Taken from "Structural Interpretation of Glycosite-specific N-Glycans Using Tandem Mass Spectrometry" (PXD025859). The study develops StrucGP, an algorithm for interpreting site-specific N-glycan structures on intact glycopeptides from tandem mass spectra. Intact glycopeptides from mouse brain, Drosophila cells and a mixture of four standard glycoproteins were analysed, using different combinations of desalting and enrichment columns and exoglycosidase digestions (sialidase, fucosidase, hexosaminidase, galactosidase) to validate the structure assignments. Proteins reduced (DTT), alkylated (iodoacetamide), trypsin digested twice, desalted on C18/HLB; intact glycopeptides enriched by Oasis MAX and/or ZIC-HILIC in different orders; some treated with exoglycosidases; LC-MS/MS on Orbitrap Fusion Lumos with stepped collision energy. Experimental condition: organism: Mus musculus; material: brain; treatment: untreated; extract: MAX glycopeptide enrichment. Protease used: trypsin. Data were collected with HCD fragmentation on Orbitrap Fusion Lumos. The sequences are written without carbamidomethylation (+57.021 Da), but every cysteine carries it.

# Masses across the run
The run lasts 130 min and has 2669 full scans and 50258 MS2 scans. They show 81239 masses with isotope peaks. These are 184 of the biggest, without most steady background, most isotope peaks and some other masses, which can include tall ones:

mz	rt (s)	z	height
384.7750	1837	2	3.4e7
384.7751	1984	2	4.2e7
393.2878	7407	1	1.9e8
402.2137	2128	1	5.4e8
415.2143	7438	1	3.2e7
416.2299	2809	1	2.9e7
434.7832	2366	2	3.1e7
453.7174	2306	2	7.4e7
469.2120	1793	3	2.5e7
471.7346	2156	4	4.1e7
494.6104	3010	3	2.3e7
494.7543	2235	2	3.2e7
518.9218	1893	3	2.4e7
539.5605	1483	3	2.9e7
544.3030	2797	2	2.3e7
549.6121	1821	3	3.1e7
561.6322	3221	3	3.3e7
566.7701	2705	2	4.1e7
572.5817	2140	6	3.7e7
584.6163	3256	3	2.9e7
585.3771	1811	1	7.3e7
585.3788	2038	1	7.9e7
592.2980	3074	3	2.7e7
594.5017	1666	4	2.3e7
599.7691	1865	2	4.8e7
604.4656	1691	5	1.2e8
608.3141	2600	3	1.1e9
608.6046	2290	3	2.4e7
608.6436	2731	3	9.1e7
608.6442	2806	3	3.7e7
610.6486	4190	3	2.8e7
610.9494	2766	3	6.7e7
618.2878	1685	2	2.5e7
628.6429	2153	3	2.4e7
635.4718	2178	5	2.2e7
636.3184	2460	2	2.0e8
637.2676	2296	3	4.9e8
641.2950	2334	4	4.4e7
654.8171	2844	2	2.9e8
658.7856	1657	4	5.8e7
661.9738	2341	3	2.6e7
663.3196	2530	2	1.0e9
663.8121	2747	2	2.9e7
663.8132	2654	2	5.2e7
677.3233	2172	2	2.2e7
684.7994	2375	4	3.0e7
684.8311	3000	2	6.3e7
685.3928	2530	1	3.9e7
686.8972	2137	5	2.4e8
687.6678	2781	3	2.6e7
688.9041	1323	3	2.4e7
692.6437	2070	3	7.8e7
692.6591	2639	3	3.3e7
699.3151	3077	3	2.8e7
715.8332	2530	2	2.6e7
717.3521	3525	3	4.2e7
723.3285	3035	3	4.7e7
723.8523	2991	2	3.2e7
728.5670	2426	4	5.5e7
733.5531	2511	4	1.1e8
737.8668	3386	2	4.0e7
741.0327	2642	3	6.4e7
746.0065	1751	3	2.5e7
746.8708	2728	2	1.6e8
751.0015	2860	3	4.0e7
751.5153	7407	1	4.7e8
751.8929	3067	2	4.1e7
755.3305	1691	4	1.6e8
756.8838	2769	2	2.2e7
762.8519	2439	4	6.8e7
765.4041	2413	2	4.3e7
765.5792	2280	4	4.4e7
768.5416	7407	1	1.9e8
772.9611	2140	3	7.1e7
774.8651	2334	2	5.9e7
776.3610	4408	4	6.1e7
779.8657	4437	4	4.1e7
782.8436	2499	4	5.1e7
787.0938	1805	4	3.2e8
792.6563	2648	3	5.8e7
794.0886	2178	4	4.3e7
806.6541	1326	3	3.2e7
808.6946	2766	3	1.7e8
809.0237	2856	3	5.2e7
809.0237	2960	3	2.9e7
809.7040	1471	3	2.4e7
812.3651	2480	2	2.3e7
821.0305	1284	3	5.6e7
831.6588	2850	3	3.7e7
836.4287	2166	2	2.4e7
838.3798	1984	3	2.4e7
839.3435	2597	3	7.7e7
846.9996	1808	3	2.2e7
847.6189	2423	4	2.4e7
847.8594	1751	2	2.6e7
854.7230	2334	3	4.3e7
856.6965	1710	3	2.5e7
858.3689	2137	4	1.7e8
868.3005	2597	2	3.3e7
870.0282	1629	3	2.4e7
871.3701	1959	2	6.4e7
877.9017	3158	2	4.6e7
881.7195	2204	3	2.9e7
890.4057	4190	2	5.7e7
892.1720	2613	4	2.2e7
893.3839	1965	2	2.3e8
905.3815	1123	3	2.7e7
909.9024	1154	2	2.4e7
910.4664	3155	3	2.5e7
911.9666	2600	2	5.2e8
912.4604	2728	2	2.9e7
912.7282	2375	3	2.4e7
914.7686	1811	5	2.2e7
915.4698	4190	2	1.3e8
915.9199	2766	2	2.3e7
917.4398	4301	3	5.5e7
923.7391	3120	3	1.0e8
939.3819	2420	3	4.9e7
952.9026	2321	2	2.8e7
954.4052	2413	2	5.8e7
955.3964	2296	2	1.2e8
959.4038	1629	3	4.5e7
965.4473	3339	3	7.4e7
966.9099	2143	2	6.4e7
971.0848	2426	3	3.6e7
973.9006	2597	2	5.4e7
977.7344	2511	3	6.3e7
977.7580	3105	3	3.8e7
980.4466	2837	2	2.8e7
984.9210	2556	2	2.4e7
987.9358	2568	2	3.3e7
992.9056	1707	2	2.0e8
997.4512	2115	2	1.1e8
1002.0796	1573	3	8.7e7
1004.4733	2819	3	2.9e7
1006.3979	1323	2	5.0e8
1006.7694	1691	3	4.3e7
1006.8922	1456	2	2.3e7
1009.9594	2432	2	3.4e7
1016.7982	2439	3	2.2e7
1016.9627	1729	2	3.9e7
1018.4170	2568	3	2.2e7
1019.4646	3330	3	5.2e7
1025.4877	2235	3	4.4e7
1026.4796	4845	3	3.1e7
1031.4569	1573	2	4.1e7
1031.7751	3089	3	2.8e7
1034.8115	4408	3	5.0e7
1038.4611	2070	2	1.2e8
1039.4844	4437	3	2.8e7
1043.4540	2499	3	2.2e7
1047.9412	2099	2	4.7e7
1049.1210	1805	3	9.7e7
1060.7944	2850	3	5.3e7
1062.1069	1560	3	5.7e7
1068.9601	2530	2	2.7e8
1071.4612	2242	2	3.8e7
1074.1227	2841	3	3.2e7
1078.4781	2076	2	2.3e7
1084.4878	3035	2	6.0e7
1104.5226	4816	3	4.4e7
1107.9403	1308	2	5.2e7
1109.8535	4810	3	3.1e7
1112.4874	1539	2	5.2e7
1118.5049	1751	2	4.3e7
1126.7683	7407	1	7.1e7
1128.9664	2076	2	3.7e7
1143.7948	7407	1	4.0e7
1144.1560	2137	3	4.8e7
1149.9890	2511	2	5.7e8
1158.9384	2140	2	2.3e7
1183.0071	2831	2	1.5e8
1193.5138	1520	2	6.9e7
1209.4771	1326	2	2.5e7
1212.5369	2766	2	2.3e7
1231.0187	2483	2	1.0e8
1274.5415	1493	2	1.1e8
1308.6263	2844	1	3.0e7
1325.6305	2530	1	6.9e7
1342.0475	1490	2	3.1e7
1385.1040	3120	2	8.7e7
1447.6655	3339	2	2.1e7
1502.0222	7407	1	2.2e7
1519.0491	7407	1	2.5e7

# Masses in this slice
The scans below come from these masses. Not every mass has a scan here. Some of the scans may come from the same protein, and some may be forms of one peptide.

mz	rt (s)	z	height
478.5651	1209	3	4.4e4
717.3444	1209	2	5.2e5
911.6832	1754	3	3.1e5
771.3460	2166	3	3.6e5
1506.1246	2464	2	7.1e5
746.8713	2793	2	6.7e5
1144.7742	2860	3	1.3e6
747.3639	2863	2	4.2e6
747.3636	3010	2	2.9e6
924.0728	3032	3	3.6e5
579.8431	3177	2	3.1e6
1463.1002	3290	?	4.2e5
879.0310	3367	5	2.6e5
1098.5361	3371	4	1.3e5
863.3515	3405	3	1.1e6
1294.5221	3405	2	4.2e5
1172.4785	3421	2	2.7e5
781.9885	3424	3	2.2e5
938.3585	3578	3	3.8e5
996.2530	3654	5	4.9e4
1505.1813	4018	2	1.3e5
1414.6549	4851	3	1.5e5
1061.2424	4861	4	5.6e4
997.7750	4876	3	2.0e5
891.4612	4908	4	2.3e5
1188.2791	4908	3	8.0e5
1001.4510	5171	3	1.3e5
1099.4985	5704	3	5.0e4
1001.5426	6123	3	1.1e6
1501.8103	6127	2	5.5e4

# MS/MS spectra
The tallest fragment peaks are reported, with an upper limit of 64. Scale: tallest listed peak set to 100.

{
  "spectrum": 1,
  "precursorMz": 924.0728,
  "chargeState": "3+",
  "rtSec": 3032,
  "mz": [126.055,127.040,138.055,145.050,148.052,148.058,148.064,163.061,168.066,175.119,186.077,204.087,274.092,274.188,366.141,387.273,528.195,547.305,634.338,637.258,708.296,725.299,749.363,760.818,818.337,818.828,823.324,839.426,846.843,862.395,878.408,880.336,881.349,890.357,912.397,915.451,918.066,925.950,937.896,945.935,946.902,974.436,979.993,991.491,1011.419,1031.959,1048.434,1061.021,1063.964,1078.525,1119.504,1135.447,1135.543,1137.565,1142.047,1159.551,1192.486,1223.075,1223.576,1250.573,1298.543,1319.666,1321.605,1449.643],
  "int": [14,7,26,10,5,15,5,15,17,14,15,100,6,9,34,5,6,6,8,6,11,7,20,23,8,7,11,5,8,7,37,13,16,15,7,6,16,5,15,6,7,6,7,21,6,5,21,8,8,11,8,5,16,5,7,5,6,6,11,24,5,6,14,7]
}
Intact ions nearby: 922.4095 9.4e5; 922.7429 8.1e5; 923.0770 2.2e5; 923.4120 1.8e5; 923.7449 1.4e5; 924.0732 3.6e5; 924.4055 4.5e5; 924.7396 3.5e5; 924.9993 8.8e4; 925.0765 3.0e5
Fragment ions:
- y1, 175.119
- y2, 274.188
- y3, 387.273
- y4, 547.305
- y5, 634.338
- y6, 749.363
- y7, 878.408
- y8, 991.491
- y9, 1078.525
- y10, 1135.543
- y11, 1250.573
- y12, 1321.605
- y18++, 945.935
- y19++, 974.436
- y20++, 1031.959
- b6, 637.258
- b7, 708.296
- b8, 823.324
- b9, 880.336
- b11, 1048.434
- b13, 1192.486
- b15++, 725.299
- b16++, 760.818
- b17++, 818.337
- b18++, 846.843
- b19++, 890.357
- b20++, 946.902
- b21++, 1011.419
- b26++, 1298.543
- b19-H2O++, 881.349
- b20-H2O++, 937.896
- prec-H2O+++, 918.066
Interpretation: HPSDEAAN[+0.9840]GPASGEQADGSLEDSCIVR - very strong

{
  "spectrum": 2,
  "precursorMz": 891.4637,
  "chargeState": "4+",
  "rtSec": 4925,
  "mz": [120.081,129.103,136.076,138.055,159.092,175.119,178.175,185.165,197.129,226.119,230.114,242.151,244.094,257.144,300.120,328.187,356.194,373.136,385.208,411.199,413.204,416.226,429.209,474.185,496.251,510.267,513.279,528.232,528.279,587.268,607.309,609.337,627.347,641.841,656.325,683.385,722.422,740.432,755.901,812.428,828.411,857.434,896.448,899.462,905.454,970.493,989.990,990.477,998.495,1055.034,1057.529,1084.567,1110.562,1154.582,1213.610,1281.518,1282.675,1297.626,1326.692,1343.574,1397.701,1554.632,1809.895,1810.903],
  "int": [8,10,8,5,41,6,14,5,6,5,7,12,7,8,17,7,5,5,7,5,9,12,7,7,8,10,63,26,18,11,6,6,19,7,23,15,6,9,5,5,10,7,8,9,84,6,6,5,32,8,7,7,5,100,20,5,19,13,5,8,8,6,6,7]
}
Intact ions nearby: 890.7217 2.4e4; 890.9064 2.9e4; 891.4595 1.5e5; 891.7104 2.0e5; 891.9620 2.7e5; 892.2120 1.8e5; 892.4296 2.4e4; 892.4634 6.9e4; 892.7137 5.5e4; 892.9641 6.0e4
Fragment ions:
- y1, 175.119
- y4, 416.226
- y5, 513.279
- y5++, 257.144
- y7, 683.385
- y8, 812.428
- y9, 899.462
- y10, 970.493
- y11, 1057.529
- y12, 1154.582
- y13, 1282.675
- y13++, 641.841
- y14, 1397.701
- y15++, 755.901
- y18, 1809.895
- y18++, 905.454
- y19++, 998.495
- y20++, 1055.034
- b3, 230.114
- b5, 429.209
- b6, 528.279
- b7, 627.347
- b8, 740.432
- b11, 1084.567
- b12, 1213.610
- b13, 1326.692
- y5-NH3, 496.251
- y18-H2O++, 896.448
- y19-NH3++, 989.990
- y21-NH3++, 1110.562
- b5-H2O, 411.199
- b6-H2O, 510.267
- b7-H2O, 609.337
- b8-H2O, 722.422
- internal LQ, 242.151
- internal DQ, 244.094
- internal PSD, 300.120
- internal GAQV, 356.194
- internal DQE, 373.136
- internal PSDL, 413.204
- internal TDQE, 474.185
- internal PSDLD, 528.232
- internal PSDLDK, 656.325
- imm W, 159.092
- y18 iso1, 1810.903
Interpretation: TAGAQVVLTDQELQLWPSDLDKPSASEGLPPGSR - very strong

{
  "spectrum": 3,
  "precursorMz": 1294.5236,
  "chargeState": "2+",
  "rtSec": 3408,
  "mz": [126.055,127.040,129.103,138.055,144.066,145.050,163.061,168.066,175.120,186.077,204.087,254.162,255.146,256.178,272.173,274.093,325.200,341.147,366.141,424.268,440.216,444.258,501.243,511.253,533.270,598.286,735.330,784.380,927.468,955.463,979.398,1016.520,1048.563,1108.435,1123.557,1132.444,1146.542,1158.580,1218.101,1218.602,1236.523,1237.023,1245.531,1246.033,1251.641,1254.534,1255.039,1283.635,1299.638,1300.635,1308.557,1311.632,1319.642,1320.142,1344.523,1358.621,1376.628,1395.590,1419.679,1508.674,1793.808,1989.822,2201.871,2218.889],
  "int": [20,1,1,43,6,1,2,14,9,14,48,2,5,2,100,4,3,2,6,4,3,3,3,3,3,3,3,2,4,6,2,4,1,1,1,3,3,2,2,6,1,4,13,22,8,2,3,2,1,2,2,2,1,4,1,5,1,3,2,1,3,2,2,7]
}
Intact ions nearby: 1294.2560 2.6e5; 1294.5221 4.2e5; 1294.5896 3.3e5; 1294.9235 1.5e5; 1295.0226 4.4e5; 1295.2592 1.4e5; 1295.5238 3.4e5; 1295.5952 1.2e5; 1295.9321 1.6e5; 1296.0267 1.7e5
Fragment ions:
- y1, 175.120
- y2, 272.173
- y4, 501.243
- y9, 1132.444
- y11, 1344.523
- b2, 256.178
- y2-H2O, 254.162
- y2-NH3, 255.146
- b3-H3PO4, 325.200
- b4-H3PO4, 424.268
- b7-H3PO4, 784.380
- b10-H3PO4, 1146.542
- b12-H3PO4, 1358.621
- b17-H3PO4, 1989.822
- b19-H3PO4, 2218.889
- prec-H3PO4++, 1245.531
- internal VS[+79.9663]V, 366.141
- prec-H3PO4++ iso1, 1246.033
Interpretation: RVS[+79.9663]VCAETFNPDEEEEDNDPR - strong

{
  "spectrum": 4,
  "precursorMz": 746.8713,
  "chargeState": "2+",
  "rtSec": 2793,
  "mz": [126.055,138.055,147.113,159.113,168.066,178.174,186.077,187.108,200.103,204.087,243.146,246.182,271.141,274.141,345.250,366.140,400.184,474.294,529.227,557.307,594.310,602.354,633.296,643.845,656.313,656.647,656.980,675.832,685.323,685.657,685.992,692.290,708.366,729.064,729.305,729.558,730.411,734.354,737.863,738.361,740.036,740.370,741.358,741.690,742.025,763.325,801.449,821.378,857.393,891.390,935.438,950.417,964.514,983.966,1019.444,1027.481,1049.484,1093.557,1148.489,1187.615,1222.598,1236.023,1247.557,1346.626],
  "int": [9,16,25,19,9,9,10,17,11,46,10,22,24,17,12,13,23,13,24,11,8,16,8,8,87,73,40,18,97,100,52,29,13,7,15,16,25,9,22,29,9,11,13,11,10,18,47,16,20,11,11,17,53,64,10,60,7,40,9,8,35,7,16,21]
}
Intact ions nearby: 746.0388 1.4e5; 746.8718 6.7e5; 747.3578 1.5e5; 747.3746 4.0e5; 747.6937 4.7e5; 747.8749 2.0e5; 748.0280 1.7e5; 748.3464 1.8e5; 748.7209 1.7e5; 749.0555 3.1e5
Fragment ions:
- y1, 147.113
- y2, 246.182
- y3, 345.250
- y4, 474.294
- y5, 602.354
- y6, 730.411
- y7, 801.449
- y8, 964.514
- y9, 1093.557
- y10, 1222.598
- y12++, 675.832
- b3, 200.103
- b4, 271.141
- b5, 400.184
- b6, 529.227
- b7, 692.290
- b8, 763.325
- b9, 891.390
- b10, 1019.444
- b11, 1148.489
- b12, 1247.557
- b13, 1346.626
- a4, 243.146
- prec-H2O++, 737.863
- prec-NH3++, 738.361
Interpretation: AAGAEEYAQQEVVK - very strong

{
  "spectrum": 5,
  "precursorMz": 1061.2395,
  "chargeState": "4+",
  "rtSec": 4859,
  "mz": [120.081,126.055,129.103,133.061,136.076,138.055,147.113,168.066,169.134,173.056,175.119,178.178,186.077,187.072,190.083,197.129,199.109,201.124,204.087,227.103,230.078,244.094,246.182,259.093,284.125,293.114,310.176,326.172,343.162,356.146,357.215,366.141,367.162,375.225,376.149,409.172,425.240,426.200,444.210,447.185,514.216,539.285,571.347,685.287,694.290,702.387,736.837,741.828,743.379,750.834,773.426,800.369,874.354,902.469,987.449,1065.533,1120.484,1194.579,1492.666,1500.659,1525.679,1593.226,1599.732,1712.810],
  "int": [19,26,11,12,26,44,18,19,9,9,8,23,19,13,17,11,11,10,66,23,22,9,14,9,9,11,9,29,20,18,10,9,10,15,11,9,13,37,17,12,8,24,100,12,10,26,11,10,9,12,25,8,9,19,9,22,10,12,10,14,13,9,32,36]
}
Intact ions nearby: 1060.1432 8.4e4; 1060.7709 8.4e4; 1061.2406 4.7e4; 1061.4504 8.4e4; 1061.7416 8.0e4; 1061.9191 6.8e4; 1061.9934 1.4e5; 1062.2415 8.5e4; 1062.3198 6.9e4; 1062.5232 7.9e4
Fragment ions:
- y1, 147.113
- y2, 246.182
- y3, 375.225
- y5, 571.347
- y6, 702.387
- y7, 773.426
- y8, 902.469
- y9, 1065.533
- y10, 1194.579
- y13, 1525.679
- b13++, 694.290
- b14, 1500.659
- b14++, 750.834
- b15, 1599.732
- b15++, 800.369
- b16, 1712.810
- y1-H2O, 129.103
- y3-H2O, 357.215
- b14-H2O++, 741.828
- internal PEG, 284.125
- internal PVE, 326.172
- internal PVEV, 425.240
- internal PEGTE, 514.216
- imm F, 120.081
- imm Y, 136.076
Interpretation: AAGTECLQASHCTLVLPEGTEGSFSIDSEEYEAMPVEVK - strong

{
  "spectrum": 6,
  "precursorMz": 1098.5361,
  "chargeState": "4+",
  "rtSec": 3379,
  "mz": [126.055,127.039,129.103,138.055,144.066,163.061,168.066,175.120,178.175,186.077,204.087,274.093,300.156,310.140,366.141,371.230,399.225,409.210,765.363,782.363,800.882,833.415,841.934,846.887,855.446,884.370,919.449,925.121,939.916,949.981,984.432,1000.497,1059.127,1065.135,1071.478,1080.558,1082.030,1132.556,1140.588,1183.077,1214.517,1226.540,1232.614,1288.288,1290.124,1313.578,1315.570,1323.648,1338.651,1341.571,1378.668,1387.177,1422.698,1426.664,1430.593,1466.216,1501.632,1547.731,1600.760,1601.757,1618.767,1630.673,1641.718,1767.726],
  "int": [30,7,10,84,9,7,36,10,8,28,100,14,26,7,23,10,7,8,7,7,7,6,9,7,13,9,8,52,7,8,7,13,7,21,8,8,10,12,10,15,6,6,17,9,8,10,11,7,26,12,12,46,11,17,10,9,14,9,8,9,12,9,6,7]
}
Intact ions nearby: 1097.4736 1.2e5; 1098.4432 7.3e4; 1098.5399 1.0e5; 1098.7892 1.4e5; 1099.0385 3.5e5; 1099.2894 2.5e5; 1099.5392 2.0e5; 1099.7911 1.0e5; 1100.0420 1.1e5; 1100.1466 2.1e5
Fragment ions:
- y1, 175.120
- y8, 833.415
- y15++, 841.934
- y17++, 949.981
- y18++, 1000.497
- y19++, 1082.030
- y20++, 1132.556
- y21++, 1183.077
- y22++, 1232.614
- y23++, 1290.124
- y24++, 1338.651
- y25++, 1387.177
- y25+++, 925.121
- y26++, 1422.698
- y27++, 1466.216
- b3, 300.156
- b4, 399.225
- b10, 1080.558
- b12, 1323.648
- b14, 1547.731
- b15, 1618.767
- y25-NH3++, 1378.668
- b14-H2O++, 765.363
- b15-H2O, 1600.760
- b15-NH3, 1601.757
- b15-H2O++, 800.882
- a4, 371.230
- internal PPD, 310.140
- internal PPDV, 409.210
Interpretation: LADVMAQTHIENHSAPPDVTTYTSEHSIQVERPQGSTTSR - strong

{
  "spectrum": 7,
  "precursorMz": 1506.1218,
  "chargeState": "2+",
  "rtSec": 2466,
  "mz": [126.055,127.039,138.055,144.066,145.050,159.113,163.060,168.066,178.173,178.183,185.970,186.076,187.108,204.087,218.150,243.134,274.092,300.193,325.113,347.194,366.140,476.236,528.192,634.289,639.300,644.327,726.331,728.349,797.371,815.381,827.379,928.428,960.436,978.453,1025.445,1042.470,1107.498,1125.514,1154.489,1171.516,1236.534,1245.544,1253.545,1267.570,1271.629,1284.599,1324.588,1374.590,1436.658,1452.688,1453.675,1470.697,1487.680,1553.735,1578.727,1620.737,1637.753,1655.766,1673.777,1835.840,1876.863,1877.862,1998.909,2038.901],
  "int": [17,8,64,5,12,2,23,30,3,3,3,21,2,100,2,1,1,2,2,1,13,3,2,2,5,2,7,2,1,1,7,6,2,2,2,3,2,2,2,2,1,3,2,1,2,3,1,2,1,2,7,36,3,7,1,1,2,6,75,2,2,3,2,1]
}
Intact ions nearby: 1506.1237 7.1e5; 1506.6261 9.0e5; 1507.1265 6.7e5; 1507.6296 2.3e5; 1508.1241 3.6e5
Fragment ions:
- y2, 218.150
- y3, 347.194
- y4, 476.236
- y5, 639.300
- y6, 726.331
- y7, 827.379
- y8, 928.428
- y9, 1042.470
- y10, 1171.516
- y11, 1284.599
- b2, 187.108
- b3, 300.193
- b6, 644.327
- b11, 1253.545
- b12, 1324.588
- y9-NH3, 1025.445
- y10-NH3, 1154.489
- y11-NH3, 1267.570
- y11-NH3++, 634.289
- b7-NH3, 728.349
- b8-NH3, 815.381
- b11-NH3, 1236.534
- a2, 159.113
- HexNAc fragment, 138.055
- HexNAc fragment, 144.066
- HexNAc-2H2O, 168.066
- HexNAc-H2O, 186.076
- HexNAc, 204.087
- HexHexNAc, 366.140
- Hex2HexNAc, 528.192
- Y0, 1470.697
- Y1, 1673.777
- Y2, 1876.863
- Y3, 2038.901
- internal LE, 243.134
- Y2 iso1, 1877.862
Interpretation: SVLEN[+1540.5285]TTSYEEAK - strong

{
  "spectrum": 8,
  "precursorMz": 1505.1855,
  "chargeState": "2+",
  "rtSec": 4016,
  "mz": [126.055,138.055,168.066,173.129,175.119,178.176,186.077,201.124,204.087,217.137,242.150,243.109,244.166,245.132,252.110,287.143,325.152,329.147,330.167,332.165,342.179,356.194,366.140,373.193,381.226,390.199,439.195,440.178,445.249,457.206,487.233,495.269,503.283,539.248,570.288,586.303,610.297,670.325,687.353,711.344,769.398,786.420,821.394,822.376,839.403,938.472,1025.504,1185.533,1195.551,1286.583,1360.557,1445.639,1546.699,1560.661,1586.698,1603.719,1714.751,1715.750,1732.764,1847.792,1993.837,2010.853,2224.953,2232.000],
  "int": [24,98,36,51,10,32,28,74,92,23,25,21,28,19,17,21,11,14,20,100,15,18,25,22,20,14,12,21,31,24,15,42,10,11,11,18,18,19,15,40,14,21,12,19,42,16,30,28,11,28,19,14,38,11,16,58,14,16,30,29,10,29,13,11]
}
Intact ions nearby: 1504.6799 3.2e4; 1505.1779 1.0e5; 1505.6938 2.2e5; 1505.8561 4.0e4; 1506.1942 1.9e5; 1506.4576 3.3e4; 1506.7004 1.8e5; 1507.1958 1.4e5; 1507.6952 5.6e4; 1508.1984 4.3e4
Fragment ions:
- y1, 175.119
- b16, 1586.698
Interpretation: SGELEDNGEGNAKNNGDTSMSLLENKER as its M+1 isotope - weak; alternatively QLAPGMVQQMQSVCSDCNGEGEVINEK as its M+1 isotope - very weak
The fragments do not clearly separate these candidates.

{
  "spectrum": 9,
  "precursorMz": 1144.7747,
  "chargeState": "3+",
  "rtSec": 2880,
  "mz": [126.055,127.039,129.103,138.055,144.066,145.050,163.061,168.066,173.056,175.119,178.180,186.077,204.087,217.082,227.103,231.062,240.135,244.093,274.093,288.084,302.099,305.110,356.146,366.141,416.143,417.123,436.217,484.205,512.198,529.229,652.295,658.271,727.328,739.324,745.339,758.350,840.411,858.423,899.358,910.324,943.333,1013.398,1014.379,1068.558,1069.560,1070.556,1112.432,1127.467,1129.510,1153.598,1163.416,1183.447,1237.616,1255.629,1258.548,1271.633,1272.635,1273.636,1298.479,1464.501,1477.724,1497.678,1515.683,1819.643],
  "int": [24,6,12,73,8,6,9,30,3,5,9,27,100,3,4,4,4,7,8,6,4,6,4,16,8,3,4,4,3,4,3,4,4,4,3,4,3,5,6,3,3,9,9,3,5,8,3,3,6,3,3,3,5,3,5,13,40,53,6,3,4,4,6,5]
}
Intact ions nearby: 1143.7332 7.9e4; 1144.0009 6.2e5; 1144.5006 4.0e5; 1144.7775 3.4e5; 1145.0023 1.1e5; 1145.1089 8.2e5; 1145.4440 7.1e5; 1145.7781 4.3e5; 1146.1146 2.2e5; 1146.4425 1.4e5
Fragment ions:
- y1, 175.119
- y4, 436.217
- y6, 652.295
- y7, 739.324
- y8, 899.358
- y9, 1014.379
- y10, 1127.467
- b2, 217.082
Interpretation: SESDYSDGDNDSINSTSNSNDTIN[+0.9840]CSSESSSR - weak; alternatively SESDYSDGDNDSLNSTSNSNDTIN[+0.9840]CSSESSSR - weak
Leucine and isoleucine cannot be told apart here.

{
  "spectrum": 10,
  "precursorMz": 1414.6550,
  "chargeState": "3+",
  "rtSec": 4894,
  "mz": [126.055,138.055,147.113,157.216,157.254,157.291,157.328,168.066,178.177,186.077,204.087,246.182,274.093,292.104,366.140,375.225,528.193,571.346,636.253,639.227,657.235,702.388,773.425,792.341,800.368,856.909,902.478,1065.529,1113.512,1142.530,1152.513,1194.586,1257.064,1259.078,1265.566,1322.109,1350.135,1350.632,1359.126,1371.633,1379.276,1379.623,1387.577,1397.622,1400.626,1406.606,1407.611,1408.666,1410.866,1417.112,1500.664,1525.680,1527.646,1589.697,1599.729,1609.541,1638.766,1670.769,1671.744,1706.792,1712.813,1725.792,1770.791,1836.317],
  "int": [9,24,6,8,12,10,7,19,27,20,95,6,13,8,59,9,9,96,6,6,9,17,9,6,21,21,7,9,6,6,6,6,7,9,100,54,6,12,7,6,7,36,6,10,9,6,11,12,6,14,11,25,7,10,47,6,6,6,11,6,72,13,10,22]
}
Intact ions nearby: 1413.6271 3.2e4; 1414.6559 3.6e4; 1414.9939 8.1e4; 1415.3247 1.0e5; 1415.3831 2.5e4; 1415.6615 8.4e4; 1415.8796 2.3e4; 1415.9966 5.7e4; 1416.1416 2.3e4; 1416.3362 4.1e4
Same neutral mass as scan 5, at another charge. The peaks in common include that scan's y1, y2, y3, y5, y6, y7, y9 and y13.
Fragment ions:
- y1, 147.113
- y2, 246.182
- y3, 375.225
- y5, 571.346
- y6, 702.388
- y7, 773.425
- y9, 1065.529
- y13, 1525.680
- y14, 1638.766
- y15, 1725.792
- y21++, 1152.513
- y23++, 1265.566
- y24++, 1322.109
- y25++, 1371.633
- y30++, 1670.769
- b13, 1387.577
- b14, 1500.664
- b15, 1599.729
- b15++, 800.368
- b16, 1712.813
- b16++, 856.909
- b21++, 1113.512
- b24++, 1259.078
- b26++, 1359.126
- b33++, 1770.791
- b26-H2O++, 1350.135
- b26-NH3++, 1350.632
Interpretation: AAGTECLQASHCTLVLPEGTEGSFSIDSEEYEAMPVEVK - very strong

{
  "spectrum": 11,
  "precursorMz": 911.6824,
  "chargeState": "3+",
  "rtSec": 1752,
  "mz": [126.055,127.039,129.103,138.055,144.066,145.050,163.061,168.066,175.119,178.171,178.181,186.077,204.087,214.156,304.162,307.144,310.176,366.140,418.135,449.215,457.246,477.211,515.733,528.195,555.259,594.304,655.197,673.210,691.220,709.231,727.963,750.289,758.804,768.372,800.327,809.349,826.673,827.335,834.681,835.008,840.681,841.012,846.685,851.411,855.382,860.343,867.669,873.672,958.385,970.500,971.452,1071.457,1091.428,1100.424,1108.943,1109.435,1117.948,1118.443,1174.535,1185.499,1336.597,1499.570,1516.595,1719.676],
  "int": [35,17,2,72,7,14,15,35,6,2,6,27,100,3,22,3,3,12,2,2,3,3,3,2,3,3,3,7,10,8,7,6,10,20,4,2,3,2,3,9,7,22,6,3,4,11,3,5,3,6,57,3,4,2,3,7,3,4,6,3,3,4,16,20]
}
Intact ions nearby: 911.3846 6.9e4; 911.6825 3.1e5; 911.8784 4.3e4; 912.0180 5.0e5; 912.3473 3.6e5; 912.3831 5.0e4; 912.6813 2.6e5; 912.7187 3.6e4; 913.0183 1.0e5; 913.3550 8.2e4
Fragment ions:
- y2, 310.176
- y3, 457.246
- y4, 594.304
- y6, 855.382
- y8, 1071.457
- y9, 1185.499
- y1-H2O, 129.103
- HexNAc fragment, 138.055
- HexNAc fragment, 144.066
- HexNAc-2H2O, 168.066
- HexNAc-H2O, 186.077
- HexNAc, 204.087
- HexHexNAc, 366.140
- Hex2HexNAc, 528.195
- Y0++, 758.804
- Y1++, 860.343
- Y0, 1516.595
- Y1, 1719.676
Interpretation: GCN[+1216.4229]NTDCTHFYK - strong

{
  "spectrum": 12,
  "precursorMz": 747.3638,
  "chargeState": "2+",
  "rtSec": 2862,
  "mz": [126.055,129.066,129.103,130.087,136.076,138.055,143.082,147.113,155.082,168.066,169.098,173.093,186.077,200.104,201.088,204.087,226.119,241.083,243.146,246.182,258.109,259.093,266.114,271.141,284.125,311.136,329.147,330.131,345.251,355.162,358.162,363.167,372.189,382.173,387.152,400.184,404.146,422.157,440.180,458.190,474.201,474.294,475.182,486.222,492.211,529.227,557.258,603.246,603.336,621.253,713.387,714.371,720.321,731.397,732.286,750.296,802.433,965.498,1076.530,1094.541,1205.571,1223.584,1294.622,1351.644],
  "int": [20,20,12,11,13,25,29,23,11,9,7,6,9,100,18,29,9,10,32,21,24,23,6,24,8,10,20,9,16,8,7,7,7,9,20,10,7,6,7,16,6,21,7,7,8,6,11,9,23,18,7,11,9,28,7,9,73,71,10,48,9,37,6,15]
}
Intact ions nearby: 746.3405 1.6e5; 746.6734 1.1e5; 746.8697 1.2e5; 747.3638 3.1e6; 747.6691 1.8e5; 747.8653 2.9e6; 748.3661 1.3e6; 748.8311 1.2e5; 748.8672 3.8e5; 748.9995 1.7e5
Against scan 4, the neutral mass is about 0.98 Da heavier. Recurring here: scan 4's b3, b4, b5, b6, y1, y2, y3 and y4. Moved by the same mass: that scan's y5 to 603.336, y6 to 731.397, y7 to 802.433, y8 to 965.498, y9 to 1094.541.
Fragment ions:
- y1, 147.113
- y2, 246.182
- y3, 345.251
- y4, 474.294
- y5, 603.336
- y6, 731.397
- y7, 802.433
- y8, 965.498
- y9, 1094.541
- y10, 1223.584
- y11, 1294.622
- y12, 1351.644
- b2, 143.082
- b3, 200.104
- b4, 271.141
- b5, 400.184
- b6, 529.227
- y1-H2O, 129.103
- y1-NH3, 130.087
- y6-H2O, 713.387
- y6-NH3, 714.371
- y9-H2O, 1076.530
- y10-H2O, 1205.571
- b5-H2O, 382.173
- a4, 243.146
- a5, 372.189
- internal AG, 129.066
- internal AE-CO, 173.093
- internal AE, 201.088
- internal EE-H2O, 241.083
- internal QQ[+0.9840], 258.109
- internal EE, 259.093
- internal AQQ[+0.9840], 329.147
- internal AEE, 330.131
- internal Q[+0.9840]EV, 358.162
- internal YAQ, 363.167
- internal QQ[+0.9840]E, 387.152
- internal EEY-H2O, 404.146
- internal EEY, 422.157
- internal AQQ[+0.9840]E, 458.190
- internal QQ[+0.9840]EV, 486.222
- internal EYAQ, 492.211
- imm Y, 136.076
Interpretation: AAGAEEYAQQ[+0.9840]EVVK - very strong

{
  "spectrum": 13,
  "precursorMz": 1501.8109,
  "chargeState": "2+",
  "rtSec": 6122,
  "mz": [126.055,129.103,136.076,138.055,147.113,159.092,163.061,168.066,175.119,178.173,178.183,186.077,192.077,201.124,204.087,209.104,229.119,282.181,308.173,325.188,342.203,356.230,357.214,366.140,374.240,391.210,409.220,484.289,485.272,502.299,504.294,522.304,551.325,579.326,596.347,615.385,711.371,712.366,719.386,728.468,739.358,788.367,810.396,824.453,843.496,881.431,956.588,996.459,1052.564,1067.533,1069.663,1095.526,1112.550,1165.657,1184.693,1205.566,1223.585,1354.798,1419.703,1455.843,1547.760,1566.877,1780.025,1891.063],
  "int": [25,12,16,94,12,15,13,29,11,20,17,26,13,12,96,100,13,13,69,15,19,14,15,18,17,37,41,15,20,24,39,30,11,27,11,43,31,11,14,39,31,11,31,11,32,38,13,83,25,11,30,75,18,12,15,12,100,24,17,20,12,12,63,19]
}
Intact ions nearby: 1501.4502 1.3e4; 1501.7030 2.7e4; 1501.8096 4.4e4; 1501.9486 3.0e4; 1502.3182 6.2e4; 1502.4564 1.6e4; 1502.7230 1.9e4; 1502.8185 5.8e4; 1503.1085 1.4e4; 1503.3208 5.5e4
Fragment ions:
- y1, 147.113
- y3, 374.240
- y4, 502.299
- y5, 615.385
- y6, 728.468
- y7, 843.496
- y8, 956.588
- y9, 1069.663
- y10, 1184.693
- y12, 1354.798
- y13, 1455.843
- y16, 1780.025
- b2, 209.104
- b3, 308.173
- b4, 409.220
- b5, 522.304
- b6, 579.326
- b7, 739.358
- b8, 810.396
- b9, 881.431
- b10, 996.459
- b11, 1095.526
- b12, 1223.585
- b14, 1419.703
- b15, 1547.760
- y1-H2O, 129.103
- y3-H2O, 356.230
- y3-NH3, 357.214
- y4-H2O, 484.289
- y4-NH3, 485.272
- y14-NH3, 1566.877
- y17-NH3, 1891.063
- b4-H2O, 391.210
- b5-H2O, 504.294
- b12-H2O, 1205.566
- a11, 1067.533
- internal VT, 201.124
- internal LD, 229.119
- internal VQP, 325.188
- internal LDL, 342.203
Interpretation: AHVTLGCAADVQPVQTGLDLLDILQQVK - very strong

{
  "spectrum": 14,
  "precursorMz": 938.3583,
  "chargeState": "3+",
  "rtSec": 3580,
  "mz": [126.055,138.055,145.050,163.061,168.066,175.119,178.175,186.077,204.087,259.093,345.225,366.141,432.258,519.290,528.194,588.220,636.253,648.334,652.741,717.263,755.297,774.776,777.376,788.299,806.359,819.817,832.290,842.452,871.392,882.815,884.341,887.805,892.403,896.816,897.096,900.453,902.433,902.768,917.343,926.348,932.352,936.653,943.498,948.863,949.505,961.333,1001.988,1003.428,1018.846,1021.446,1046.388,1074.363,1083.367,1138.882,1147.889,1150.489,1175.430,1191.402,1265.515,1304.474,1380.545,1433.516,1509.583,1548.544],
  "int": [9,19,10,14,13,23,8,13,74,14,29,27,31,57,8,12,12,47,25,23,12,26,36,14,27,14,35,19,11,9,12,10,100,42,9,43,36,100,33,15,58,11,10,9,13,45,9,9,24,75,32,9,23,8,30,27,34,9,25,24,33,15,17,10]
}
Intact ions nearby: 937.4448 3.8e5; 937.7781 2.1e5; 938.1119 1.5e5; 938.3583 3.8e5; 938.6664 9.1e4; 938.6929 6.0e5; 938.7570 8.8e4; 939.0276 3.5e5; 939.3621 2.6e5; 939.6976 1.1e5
Fragment ions:
- y1, 175.119
- y3, 345.225
- y4, 432.258
- y5, 519.290
- y6, 648.334
- y7, 777.376
- y8, 892.403
- y9, 1021.446
- y10, 1150.489
- y11, 1265.515
- y12, 1380.545
- y13, 1509.583
- y13++, 755.297
- y14++, 819.817
- y15++, 884.341
- y16++, 948.863
- b6, 788.299
- b7, 917.343
- b8, 1046.388
- b9, 1175.430
- b9++, 588.220
- b10, 1304.474
- b10++, 652.741
- b11, 1433.516
- b11++, 717.263
- b12, 1548.544
- b12++, 774.776
- b13++, 832.290
- b14++, 896.816
- b15++, 961.333
- b16++, 1018.846
- b17++, 1083.367
- b18++, 1147.889
- b19++, 1191.402
- y9-H2O, 1003.428
- b14-H2O++, 887.805
- b17-H2O++, 1074.363
- b18-H2O++, 1138.882
- prec-H2O+++, 932.352
- internal EE, 259.093
Interpretation: FDHDSWEEEEEDDEEDEESSGLR - very strong

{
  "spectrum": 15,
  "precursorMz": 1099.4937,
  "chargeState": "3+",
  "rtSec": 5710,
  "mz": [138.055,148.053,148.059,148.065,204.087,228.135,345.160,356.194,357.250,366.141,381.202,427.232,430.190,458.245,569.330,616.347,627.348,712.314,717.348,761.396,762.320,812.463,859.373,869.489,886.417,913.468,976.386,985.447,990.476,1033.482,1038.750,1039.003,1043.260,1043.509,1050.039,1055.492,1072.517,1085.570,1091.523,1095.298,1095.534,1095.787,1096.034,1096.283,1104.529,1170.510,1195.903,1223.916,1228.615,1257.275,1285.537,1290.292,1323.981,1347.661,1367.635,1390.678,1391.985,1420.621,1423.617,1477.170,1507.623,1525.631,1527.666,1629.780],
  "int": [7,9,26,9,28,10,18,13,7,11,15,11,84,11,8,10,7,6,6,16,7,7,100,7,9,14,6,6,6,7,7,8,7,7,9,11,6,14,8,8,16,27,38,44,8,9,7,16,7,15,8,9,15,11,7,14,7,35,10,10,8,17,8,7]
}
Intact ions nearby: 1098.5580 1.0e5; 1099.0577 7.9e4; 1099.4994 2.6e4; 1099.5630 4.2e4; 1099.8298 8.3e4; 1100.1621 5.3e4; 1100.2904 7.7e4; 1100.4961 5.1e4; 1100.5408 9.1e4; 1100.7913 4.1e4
Fragment ions:
- y6, 762.320
- y7, 859.373
- y7++, 430.190
- y9, 1055.492
- y10, 1170.510
- y11, 1285.537
- y15++, 886.417
- b9, 976.386
- b14, 1525.631
- y7-H3PO4, 761.396
- y7-H3PO4++, 381.202
- b14-H2O, 1507.623
- internal PLYLDD, 717.348
Interpretation: EQQEDSSATSFSDLPLYLDDPVPPPS[+79.9663]PER - weak

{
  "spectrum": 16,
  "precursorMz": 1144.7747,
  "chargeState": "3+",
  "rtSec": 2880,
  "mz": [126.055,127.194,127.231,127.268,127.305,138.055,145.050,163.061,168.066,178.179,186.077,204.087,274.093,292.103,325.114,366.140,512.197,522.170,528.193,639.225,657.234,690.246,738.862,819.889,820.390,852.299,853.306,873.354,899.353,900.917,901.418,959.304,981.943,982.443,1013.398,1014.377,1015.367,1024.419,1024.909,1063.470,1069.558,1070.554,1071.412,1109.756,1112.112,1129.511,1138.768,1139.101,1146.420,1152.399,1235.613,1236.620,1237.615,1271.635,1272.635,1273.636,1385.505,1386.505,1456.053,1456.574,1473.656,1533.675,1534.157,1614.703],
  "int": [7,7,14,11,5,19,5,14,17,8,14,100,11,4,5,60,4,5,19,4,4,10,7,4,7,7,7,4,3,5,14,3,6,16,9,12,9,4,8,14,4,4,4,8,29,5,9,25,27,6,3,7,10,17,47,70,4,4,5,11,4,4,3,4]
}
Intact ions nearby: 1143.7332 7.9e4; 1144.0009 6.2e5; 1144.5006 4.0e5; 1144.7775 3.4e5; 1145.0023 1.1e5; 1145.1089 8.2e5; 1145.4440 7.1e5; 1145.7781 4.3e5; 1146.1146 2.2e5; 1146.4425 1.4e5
Fragment ions:
- y9, 1014.377
- y16++, 873.354
- y19++, 1024.419
- b13, 1385.505
- prec-H2O+++, 1138.768
- prec-NH3+++, 1139.101
- b13 iso1, 1386.505
Interpretation: SESDYSDGDNDSINSTSNSNDTINCSSESSSR[+0.9840] - very weak; alternatively SESDYSDGDNDSINSTSNSNDTIN[+0.9840]CSSESSSR - very weak; alternatively SESDYSDGDNDSINSTSN[+0.9840]SNDTINCSSESSSR - very weak; alternatively SESDYSDGDNDSLNSTSN[+0.9840]SNDTINCSSESSSR - very weak

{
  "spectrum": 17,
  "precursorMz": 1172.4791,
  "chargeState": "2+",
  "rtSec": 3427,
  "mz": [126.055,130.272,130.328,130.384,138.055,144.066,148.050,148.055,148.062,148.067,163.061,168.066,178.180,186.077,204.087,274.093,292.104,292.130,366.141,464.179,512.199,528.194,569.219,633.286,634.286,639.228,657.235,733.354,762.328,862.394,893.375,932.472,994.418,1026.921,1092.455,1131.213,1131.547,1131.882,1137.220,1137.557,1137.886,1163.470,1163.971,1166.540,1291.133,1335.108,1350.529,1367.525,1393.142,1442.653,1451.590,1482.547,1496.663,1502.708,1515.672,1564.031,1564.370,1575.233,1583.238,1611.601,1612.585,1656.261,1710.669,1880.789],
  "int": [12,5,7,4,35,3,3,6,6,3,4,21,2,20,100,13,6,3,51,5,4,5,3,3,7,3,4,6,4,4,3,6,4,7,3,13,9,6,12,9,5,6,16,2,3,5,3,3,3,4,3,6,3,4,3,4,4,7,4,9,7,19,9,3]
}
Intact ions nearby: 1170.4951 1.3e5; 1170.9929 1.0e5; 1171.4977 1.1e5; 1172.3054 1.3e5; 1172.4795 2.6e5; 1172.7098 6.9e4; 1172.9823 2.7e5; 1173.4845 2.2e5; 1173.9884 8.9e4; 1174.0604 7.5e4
Fragment ions:
- y5, 633.286
- y6, 762.328
- y7, 893.375
- y8, 994.418
- y11, 1367.525
- y12, 1482.547
- y13, 1611.601
- y14, 1710.669
- y16, 1880.789
- y18++, 1026.921
- b2, 292.130
- b4, 464.179
- b6, 634.286
- b7, 733.354
- b8, 862.394
- b10, 1092.455
- b12, 1350.529
- b13, 1451.590
- prec-H2O++, 1163.470
- prec-NH3++, 1163.971
Interpretation: YQGDGIVEDDEETMENNEEK - very strong

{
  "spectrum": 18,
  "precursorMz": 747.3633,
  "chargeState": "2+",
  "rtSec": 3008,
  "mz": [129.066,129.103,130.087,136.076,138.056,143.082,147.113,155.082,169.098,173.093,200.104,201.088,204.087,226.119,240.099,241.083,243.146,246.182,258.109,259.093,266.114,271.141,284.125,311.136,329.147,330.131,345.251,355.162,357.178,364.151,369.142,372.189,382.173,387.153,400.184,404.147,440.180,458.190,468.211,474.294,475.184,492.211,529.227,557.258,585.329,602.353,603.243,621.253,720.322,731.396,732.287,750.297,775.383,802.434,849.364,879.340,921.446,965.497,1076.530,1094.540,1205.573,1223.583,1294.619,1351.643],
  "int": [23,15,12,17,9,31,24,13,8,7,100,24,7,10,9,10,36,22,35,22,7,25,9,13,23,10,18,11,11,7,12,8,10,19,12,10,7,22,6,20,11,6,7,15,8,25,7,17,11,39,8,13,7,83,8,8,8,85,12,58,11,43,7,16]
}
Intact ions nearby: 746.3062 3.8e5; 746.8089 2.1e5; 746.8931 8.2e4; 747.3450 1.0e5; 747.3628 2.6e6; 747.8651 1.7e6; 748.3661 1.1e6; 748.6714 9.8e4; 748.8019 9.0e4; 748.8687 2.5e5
Same precursor as scan 12, but 2 min later. A modification may sit on another residue here, which would move the fragments between the two sites. Shared peaks include that scan's y4, y6, y7, y8, y9, y10, y11 and y12.
Fragment ions:
- y1, 147.113
- y2, 246.182
- y3, 345.251
- y4, 474.294
- y5, 602.353
- y6, 731.396
- y7, 802.434
- y8, 965.497
- y9, 1094.540
- y10, 1223.583
- y11, 1294.619
- y12, 1351.643
- b2, 143.082
- b3, 200.104
- b4, 271.141
- b5, 400.184
- b6, 529.227
- y1-H2O, 129.103
- y1-NH3, 130.087
- y5-NH3, 585.329
- y9-H2O, 1076.530
- y10-H2O, 1205.573
- b5-H2O, 382.173
- a4, 243.146
- a5, 372.189
- internal AG, 129.066
- internal AE-CO, 173.093
- internal AE, 201.088
- internal EE-H2O, 241.083
- internal Q[+0.9840]Q, 258.109
- internal EE, 259.093
- internal AQ[+0.9840]Q, 329.147
- internal AEE, 330.131
- internal QEV, 357.178
- internal EYA, 364.151
- internal Q[+0.9840]QE-H2O, 369.142
- internal Q[+0.9840]QE, 387.153
- internal AQ[+0.9840]QE, 458.190
- internal YAQ[+0.9840]Q, 492.211
- imm Y, 136.076
Interpretation: AAGAEEYAQ[+0.9840]QEVVK - very strong

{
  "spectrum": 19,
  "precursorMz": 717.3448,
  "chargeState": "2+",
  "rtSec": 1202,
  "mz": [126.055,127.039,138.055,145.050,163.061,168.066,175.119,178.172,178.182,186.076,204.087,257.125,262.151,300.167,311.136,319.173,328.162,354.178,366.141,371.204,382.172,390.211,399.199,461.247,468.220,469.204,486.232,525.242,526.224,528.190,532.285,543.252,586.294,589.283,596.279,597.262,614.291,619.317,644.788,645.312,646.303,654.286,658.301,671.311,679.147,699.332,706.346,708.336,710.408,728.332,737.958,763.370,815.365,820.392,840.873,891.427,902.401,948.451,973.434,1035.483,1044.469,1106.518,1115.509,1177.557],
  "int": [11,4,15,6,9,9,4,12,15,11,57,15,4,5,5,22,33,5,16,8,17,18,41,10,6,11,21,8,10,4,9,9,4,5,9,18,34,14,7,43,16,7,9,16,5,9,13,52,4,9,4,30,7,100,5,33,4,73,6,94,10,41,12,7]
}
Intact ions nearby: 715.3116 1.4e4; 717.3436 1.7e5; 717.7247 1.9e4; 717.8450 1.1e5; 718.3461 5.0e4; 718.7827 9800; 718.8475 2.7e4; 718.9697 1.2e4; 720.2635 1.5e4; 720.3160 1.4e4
Fragment ions:
- y1, 175.119
- y2, 262.151
- y3, 319.173
- y4, 390.211
- y5, 461.247
- y6, 532.285
- y7, 619.317
- y8, 706.346
- y9, 763.370
- y10, 820.392
- y11, 891.427
- y12, 948.451
- y13, 1035.483
- y14, 1106.518
- y15, 1177.557
- y15++, 589.283
- y16++, 646.303
- b3, 257.125
- b4, 328.162
- b5, 399.199
- b6, 486.232
- b7, 543.252
- b8, 614.291
- b9, 671.311
- b10, 728.332
- b11, 815.365
- b12, 902.401
- b13, 973.434
- b14, 1044.469
- b15, 1115.509
- b4-NH3, 311.136
- b5-NH3, 382.172
- b6-H2O, 468.220
- b6-NH3, 469.204
- b7-H2O, 525.242
- b7-NH3, 526.224
- b8-H2O, 596.279
- b8-NH3, 597.262
- b9-NH3, 654.286
- a4, 300.167
- a5, 371.204
- a8, 586.294
- prec-H2O++, 708.336
Interpretation: AANAASGAGGSSAAAGSR - strong

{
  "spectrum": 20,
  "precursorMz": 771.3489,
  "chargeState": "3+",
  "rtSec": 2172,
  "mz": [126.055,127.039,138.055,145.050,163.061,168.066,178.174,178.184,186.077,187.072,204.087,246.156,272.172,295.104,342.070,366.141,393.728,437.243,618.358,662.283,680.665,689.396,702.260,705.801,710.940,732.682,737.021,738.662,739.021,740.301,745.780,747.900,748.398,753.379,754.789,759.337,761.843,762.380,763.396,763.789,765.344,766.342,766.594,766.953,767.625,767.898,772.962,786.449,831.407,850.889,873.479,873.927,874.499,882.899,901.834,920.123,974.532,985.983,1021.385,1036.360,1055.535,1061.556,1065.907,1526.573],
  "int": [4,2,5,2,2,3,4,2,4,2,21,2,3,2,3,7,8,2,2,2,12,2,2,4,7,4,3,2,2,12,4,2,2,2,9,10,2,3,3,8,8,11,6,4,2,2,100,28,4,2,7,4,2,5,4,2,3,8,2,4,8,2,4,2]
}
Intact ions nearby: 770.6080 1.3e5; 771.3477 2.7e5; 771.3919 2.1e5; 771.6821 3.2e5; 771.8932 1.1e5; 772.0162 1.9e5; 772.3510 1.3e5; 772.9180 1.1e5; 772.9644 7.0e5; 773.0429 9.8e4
Fragment ions:
- y5, 618.358
- y6, 689.396
- y7, 786.449
- y7++, 393.728
- y8, 873.479
- y8++, 437.243
- y9, 974.532
- y10, 1061.556
- y21++, 985.983
- b3, 342.070
- b17, 1526.573
- b17++, 763.789
- b17-H2O++, 754.789
- prec-H2O+++, 765.344
Interpretation: SSS[+79.9663]PGAGGGHSTSTSTSPATTLQR - weak; alternatively S[+79.9663]SSPGAGGGHSTSTSTSPATTLQR - very weak; alternatively SS[+79.9663]SPGAGGGHSTSTSTSPATTLQR - very weak
The peaks do not settle the modification site.

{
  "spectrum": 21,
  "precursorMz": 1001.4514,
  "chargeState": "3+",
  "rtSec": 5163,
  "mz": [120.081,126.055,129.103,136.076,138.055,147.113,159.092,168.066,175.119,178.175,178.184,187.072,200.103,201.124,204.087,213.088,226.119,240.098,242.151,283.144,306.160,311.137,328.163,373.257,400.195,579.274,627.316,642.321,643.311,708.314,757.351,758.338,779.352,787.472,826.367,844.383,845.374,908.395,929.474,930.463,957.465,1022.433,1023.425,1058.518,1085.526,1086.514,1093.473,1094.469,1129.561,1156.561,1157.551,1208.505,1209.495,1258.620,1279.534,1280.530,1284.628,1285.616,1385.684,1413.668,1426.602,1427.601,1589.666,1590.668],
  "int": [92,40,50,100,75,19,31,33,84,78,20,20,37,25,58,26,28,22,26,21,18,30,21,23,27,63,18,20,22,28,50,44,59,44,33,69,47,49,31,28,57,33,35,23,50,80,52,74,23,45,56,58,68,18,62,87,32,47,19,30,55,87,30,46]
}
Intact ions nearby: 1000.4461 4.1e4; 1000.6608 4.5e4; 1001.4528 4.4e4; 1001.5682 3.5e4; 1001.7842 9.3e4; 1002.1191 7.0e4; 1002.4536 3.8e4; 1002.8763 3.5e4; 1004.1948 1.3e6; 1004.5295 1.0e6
Fragment ions:
- y1, 175.119
- y2, 306.160
- y4, 579.274
- y5, 708.314
- y6, 779.352
- y7, 908.395
- y8, 1022.433
- y9, 1093.473
- y10, 1208.505
- y11, 1279.534
- y12, 1426.602
- y13, 1589.666
- y17++, 1023.425
- b3, 400.195
- b5, 642.321
- b6, 757.351
- b7, 844.383
- b8, 957.465
- b9, 1085.526
- b10, 1156.561
- b11, 1285.616
- b11++, 643.311
- b12, 1413.668
- b7-H2O, 826.367
- a8, 929.474
- internal AD, 187.072
- internal QA, 200.103
- internal SL, 201.124
- internal LQ, 242.151
- imm F, 120.081
- imm Y, 136.076
- imm W, 159.092
- y11 iso1, 1280.530
- y12 iso1, 1427.601
- y13 iso1, 1590.668
Interpretation: RQDLEDSLQAQ[+0.9840]QYFADANEAQ[+0.9840]SWMR - moderate; alternatively RQDLEDSLQ[+0.9840]AQQYFADANEAQ[+0.9840]SWMR - very weak; alternatively RQDLEDSLQAQQ[+0.9840]YFADANEAQ[+0.9840]SWMR - very weak
The peaks do not settle the modification site.

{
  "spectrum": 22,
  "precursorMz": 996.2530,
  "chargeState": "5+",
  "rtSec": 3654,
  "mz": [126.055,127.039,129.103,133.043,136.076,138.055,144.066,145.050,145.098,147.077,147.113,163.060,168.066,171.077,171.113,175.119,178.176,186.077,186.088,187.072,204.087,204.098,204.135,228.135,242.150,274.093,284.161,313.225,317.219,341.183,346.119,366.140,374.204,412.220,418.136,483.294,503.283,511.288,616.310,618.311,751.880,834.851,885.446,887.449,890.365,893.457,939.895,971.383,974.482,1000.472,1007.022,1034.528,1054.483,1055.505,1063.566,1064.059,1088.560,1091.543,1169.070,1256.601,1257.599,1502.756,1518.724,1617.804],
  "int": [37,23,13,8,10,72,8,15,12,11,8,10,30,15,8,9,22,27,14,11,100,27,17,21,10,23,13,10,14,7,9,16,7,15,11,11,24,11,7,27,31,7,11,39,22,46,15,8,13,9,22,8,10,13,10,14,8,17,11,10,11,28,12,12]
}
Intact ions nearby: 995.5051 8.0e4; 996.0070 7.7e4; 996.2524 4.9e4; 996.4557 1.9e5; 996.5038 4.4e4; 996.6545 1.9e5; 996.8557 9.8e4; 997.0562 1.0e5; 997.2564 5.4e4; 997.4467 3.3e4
Fragment ions: none made
Interpretation: no confident match

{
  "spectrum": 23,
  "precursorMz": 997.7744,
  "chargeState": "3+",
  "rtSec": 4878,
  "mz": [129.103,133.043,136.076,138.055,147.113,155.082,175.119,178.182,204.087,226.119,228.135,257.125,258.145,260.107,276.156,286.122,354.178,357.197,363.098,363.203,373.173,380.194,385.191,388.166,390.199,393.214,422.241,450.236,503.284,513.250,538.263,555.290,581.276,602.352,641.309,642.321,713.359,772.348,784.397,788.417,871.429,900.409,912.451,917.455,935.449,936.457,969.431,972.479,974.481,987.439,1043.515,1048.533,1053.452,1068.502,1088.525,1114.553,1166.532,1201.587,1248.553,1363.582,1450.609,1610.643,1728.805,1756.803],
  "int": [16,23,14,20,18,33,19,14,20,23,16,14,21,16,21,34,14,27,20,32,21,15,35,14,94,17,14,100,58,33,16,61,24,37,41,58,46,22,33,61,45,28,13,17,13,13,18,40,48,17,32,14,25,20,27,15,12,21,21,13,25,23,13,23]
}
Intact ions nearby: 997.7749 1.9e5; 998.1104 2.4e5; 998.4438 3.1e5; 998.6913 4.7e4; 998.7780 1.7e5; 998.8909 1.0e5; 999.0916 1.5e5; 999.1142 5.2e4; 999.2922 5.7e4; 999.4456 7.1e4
Fragment ions:
- y1, 147.113
- y2, 276.156
- y3, 390.199
- y4, 503.284
- y5, 602.352
- y7, 788.417
- y8, 917.455
- y9, 974.481
- y10, 1088.525
- y11, 1248.553
- y12, 1363.582
- y13, 1450.609
- y14, 1610.643
- b4, 393.214
- b5, 450.236
- b6, 581.276
- b9, 936.457
- y1-H2O, 129.103
- y2-H2O, 258.145
- y3-NH3, 373.173
- y6-H2O++, 357.197
- a5, 422.241
- internal APG, 226.119
- internal PGM, 286.122
- internal CSD, 363.098
- internal PGMV, 385.191
- internal QQM, 388.166
- internal PGMVQ, 513.250
- internal PGMVQQ, 641.309
- imm C(cam), 133.043
Interpretation: [-17.0265]-QLAPGMVQQMQSVCSDCNGEGEVINEK - very strong

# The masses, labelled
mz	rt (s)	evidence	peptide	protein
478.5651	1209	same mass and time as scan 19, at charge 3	AANAASGAGGSSAAAGSR	-
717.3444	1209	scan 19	AANAASGAGGSSAAAGSR	-
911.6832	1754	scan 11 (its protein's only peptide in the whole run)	GCN[+1216.4229]NTDCTHFYK	Lrp1b (rests on one peptide)
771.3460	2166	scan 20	SSS[+79.9663]PGAGGGHSTSTSTSPATTLQR (site uncertain)	Iqsec2
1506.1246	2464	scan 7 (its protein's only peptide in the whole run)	SVLEN[+1540.5285]TTSYEEAK	Asah1 (rests on one peptide)
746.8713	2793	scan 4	AAGAEEYAQQEVVK	Cnp
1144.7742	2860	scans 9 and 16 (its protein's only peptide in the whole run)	SESDYSDGDNDSINSTSNSNDTIN[+0.9840]CSSESSSR (only a guess)	Iqsec1, if the peptide is right (rests on one peptide)
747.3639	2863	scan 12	AAGAEEYAQQ[+0.9840]EVVK	Cnp
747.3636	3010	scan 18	AAGAEEYAQ[+0.9840]QEVVK	Cnp
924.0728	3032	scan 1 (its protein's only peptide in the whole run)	HPSDEAAN[+0.9840]GPASGEQADGSLEDSCIVR	Smpd3 (rests on one peptide)
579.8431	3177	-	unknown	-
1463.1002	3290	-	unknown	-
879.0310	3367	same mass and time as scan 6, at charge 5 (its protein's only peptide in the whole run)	LADVMAQTHIENHSAPPDVTTYTSEHSIQVERPQGSTTSR	Dip2c (rests on one peptide)
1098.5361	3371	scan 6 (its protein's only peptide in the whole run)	LADVMAQTHIENHSAPPDVTTYTSEHSIQVERPQGSTTSR	Dip2c (rests on one peptide)
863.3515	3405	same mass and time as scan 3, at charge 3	RVS[+79.9663]VCAETFNPDEEEEDNDPR	Prkar2a
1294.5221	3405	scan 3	RVS[+79.9663]VCAETFNPDEEEEDNDPR	Prkar2a
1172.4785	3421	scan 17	YQGDGIVEDDEETMENNEEK	Bclaf1
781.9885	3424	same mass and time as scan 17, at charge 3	YQGDGIVEDDEETMENNEEK	Bclaf1
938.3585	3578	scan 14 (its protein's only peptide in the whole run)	FDHDSWEEEEEDDEEDEESSGLR	Plekhg5 (rests on one peptide)
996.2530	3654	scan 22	unknown	-
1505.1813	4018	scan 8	SGELEDNGEGNAKNNGDTSMSLLENKER as its M+1 isotope (only a guess)	-
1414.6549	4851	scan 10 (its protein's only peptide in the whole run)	AAGTECLQASHCTLVLPEGTEGSFSIDSEEYEAMPVEVK	Agk (rests on one peptide)
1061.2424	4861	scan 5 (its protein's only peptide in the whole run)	AAGTECLQASHCTLVLPEGTEGSFSIDSEEYEAMPVEVK	Agk (rests on one peptide)
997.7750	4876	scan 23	[-17.0265]-QLAPGMVQQMQSVCSDCNGEGEVINEK	Dnaja2
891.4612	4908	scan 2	TAGAQVVLTDQELQLWPSDLDKPSASEGLPPGSR	Cnp
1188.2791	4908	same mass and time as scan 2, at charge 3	TAGAQVVLTDQELQLWPSDLDKPSASEGLPPGSR	Cnp
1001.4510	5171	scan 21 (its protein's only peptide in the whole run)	RQDLEDSLQAQ[+0.9840]QYFADANEAQ[+0.9840]SWMR (site uncertain)	SPTAN1 (rests on one peptide)
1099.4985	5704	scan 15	EQQEDSSATSFSDLPLYLDDPVPPPS[+79.9663]PER (uncertain)	Iqsec2, if the peptide is right
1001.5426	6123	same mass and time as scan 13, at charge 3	AHVTLGCAADVQPVQTGLDLLDILQQVK	Cnp
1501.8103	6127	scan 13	AHVTLGCAADVQPVQTGLDLLDILQQVK	Cnp

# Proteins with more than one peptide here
- Scans 2, 4, 12, 13 and 18: 3 peptides of 2',3'-cyclic-nucleotide 3'-phosphodiesterase (Cnp, P16330). These scans cover residues 261-274 and 294-355 of its 420 residues.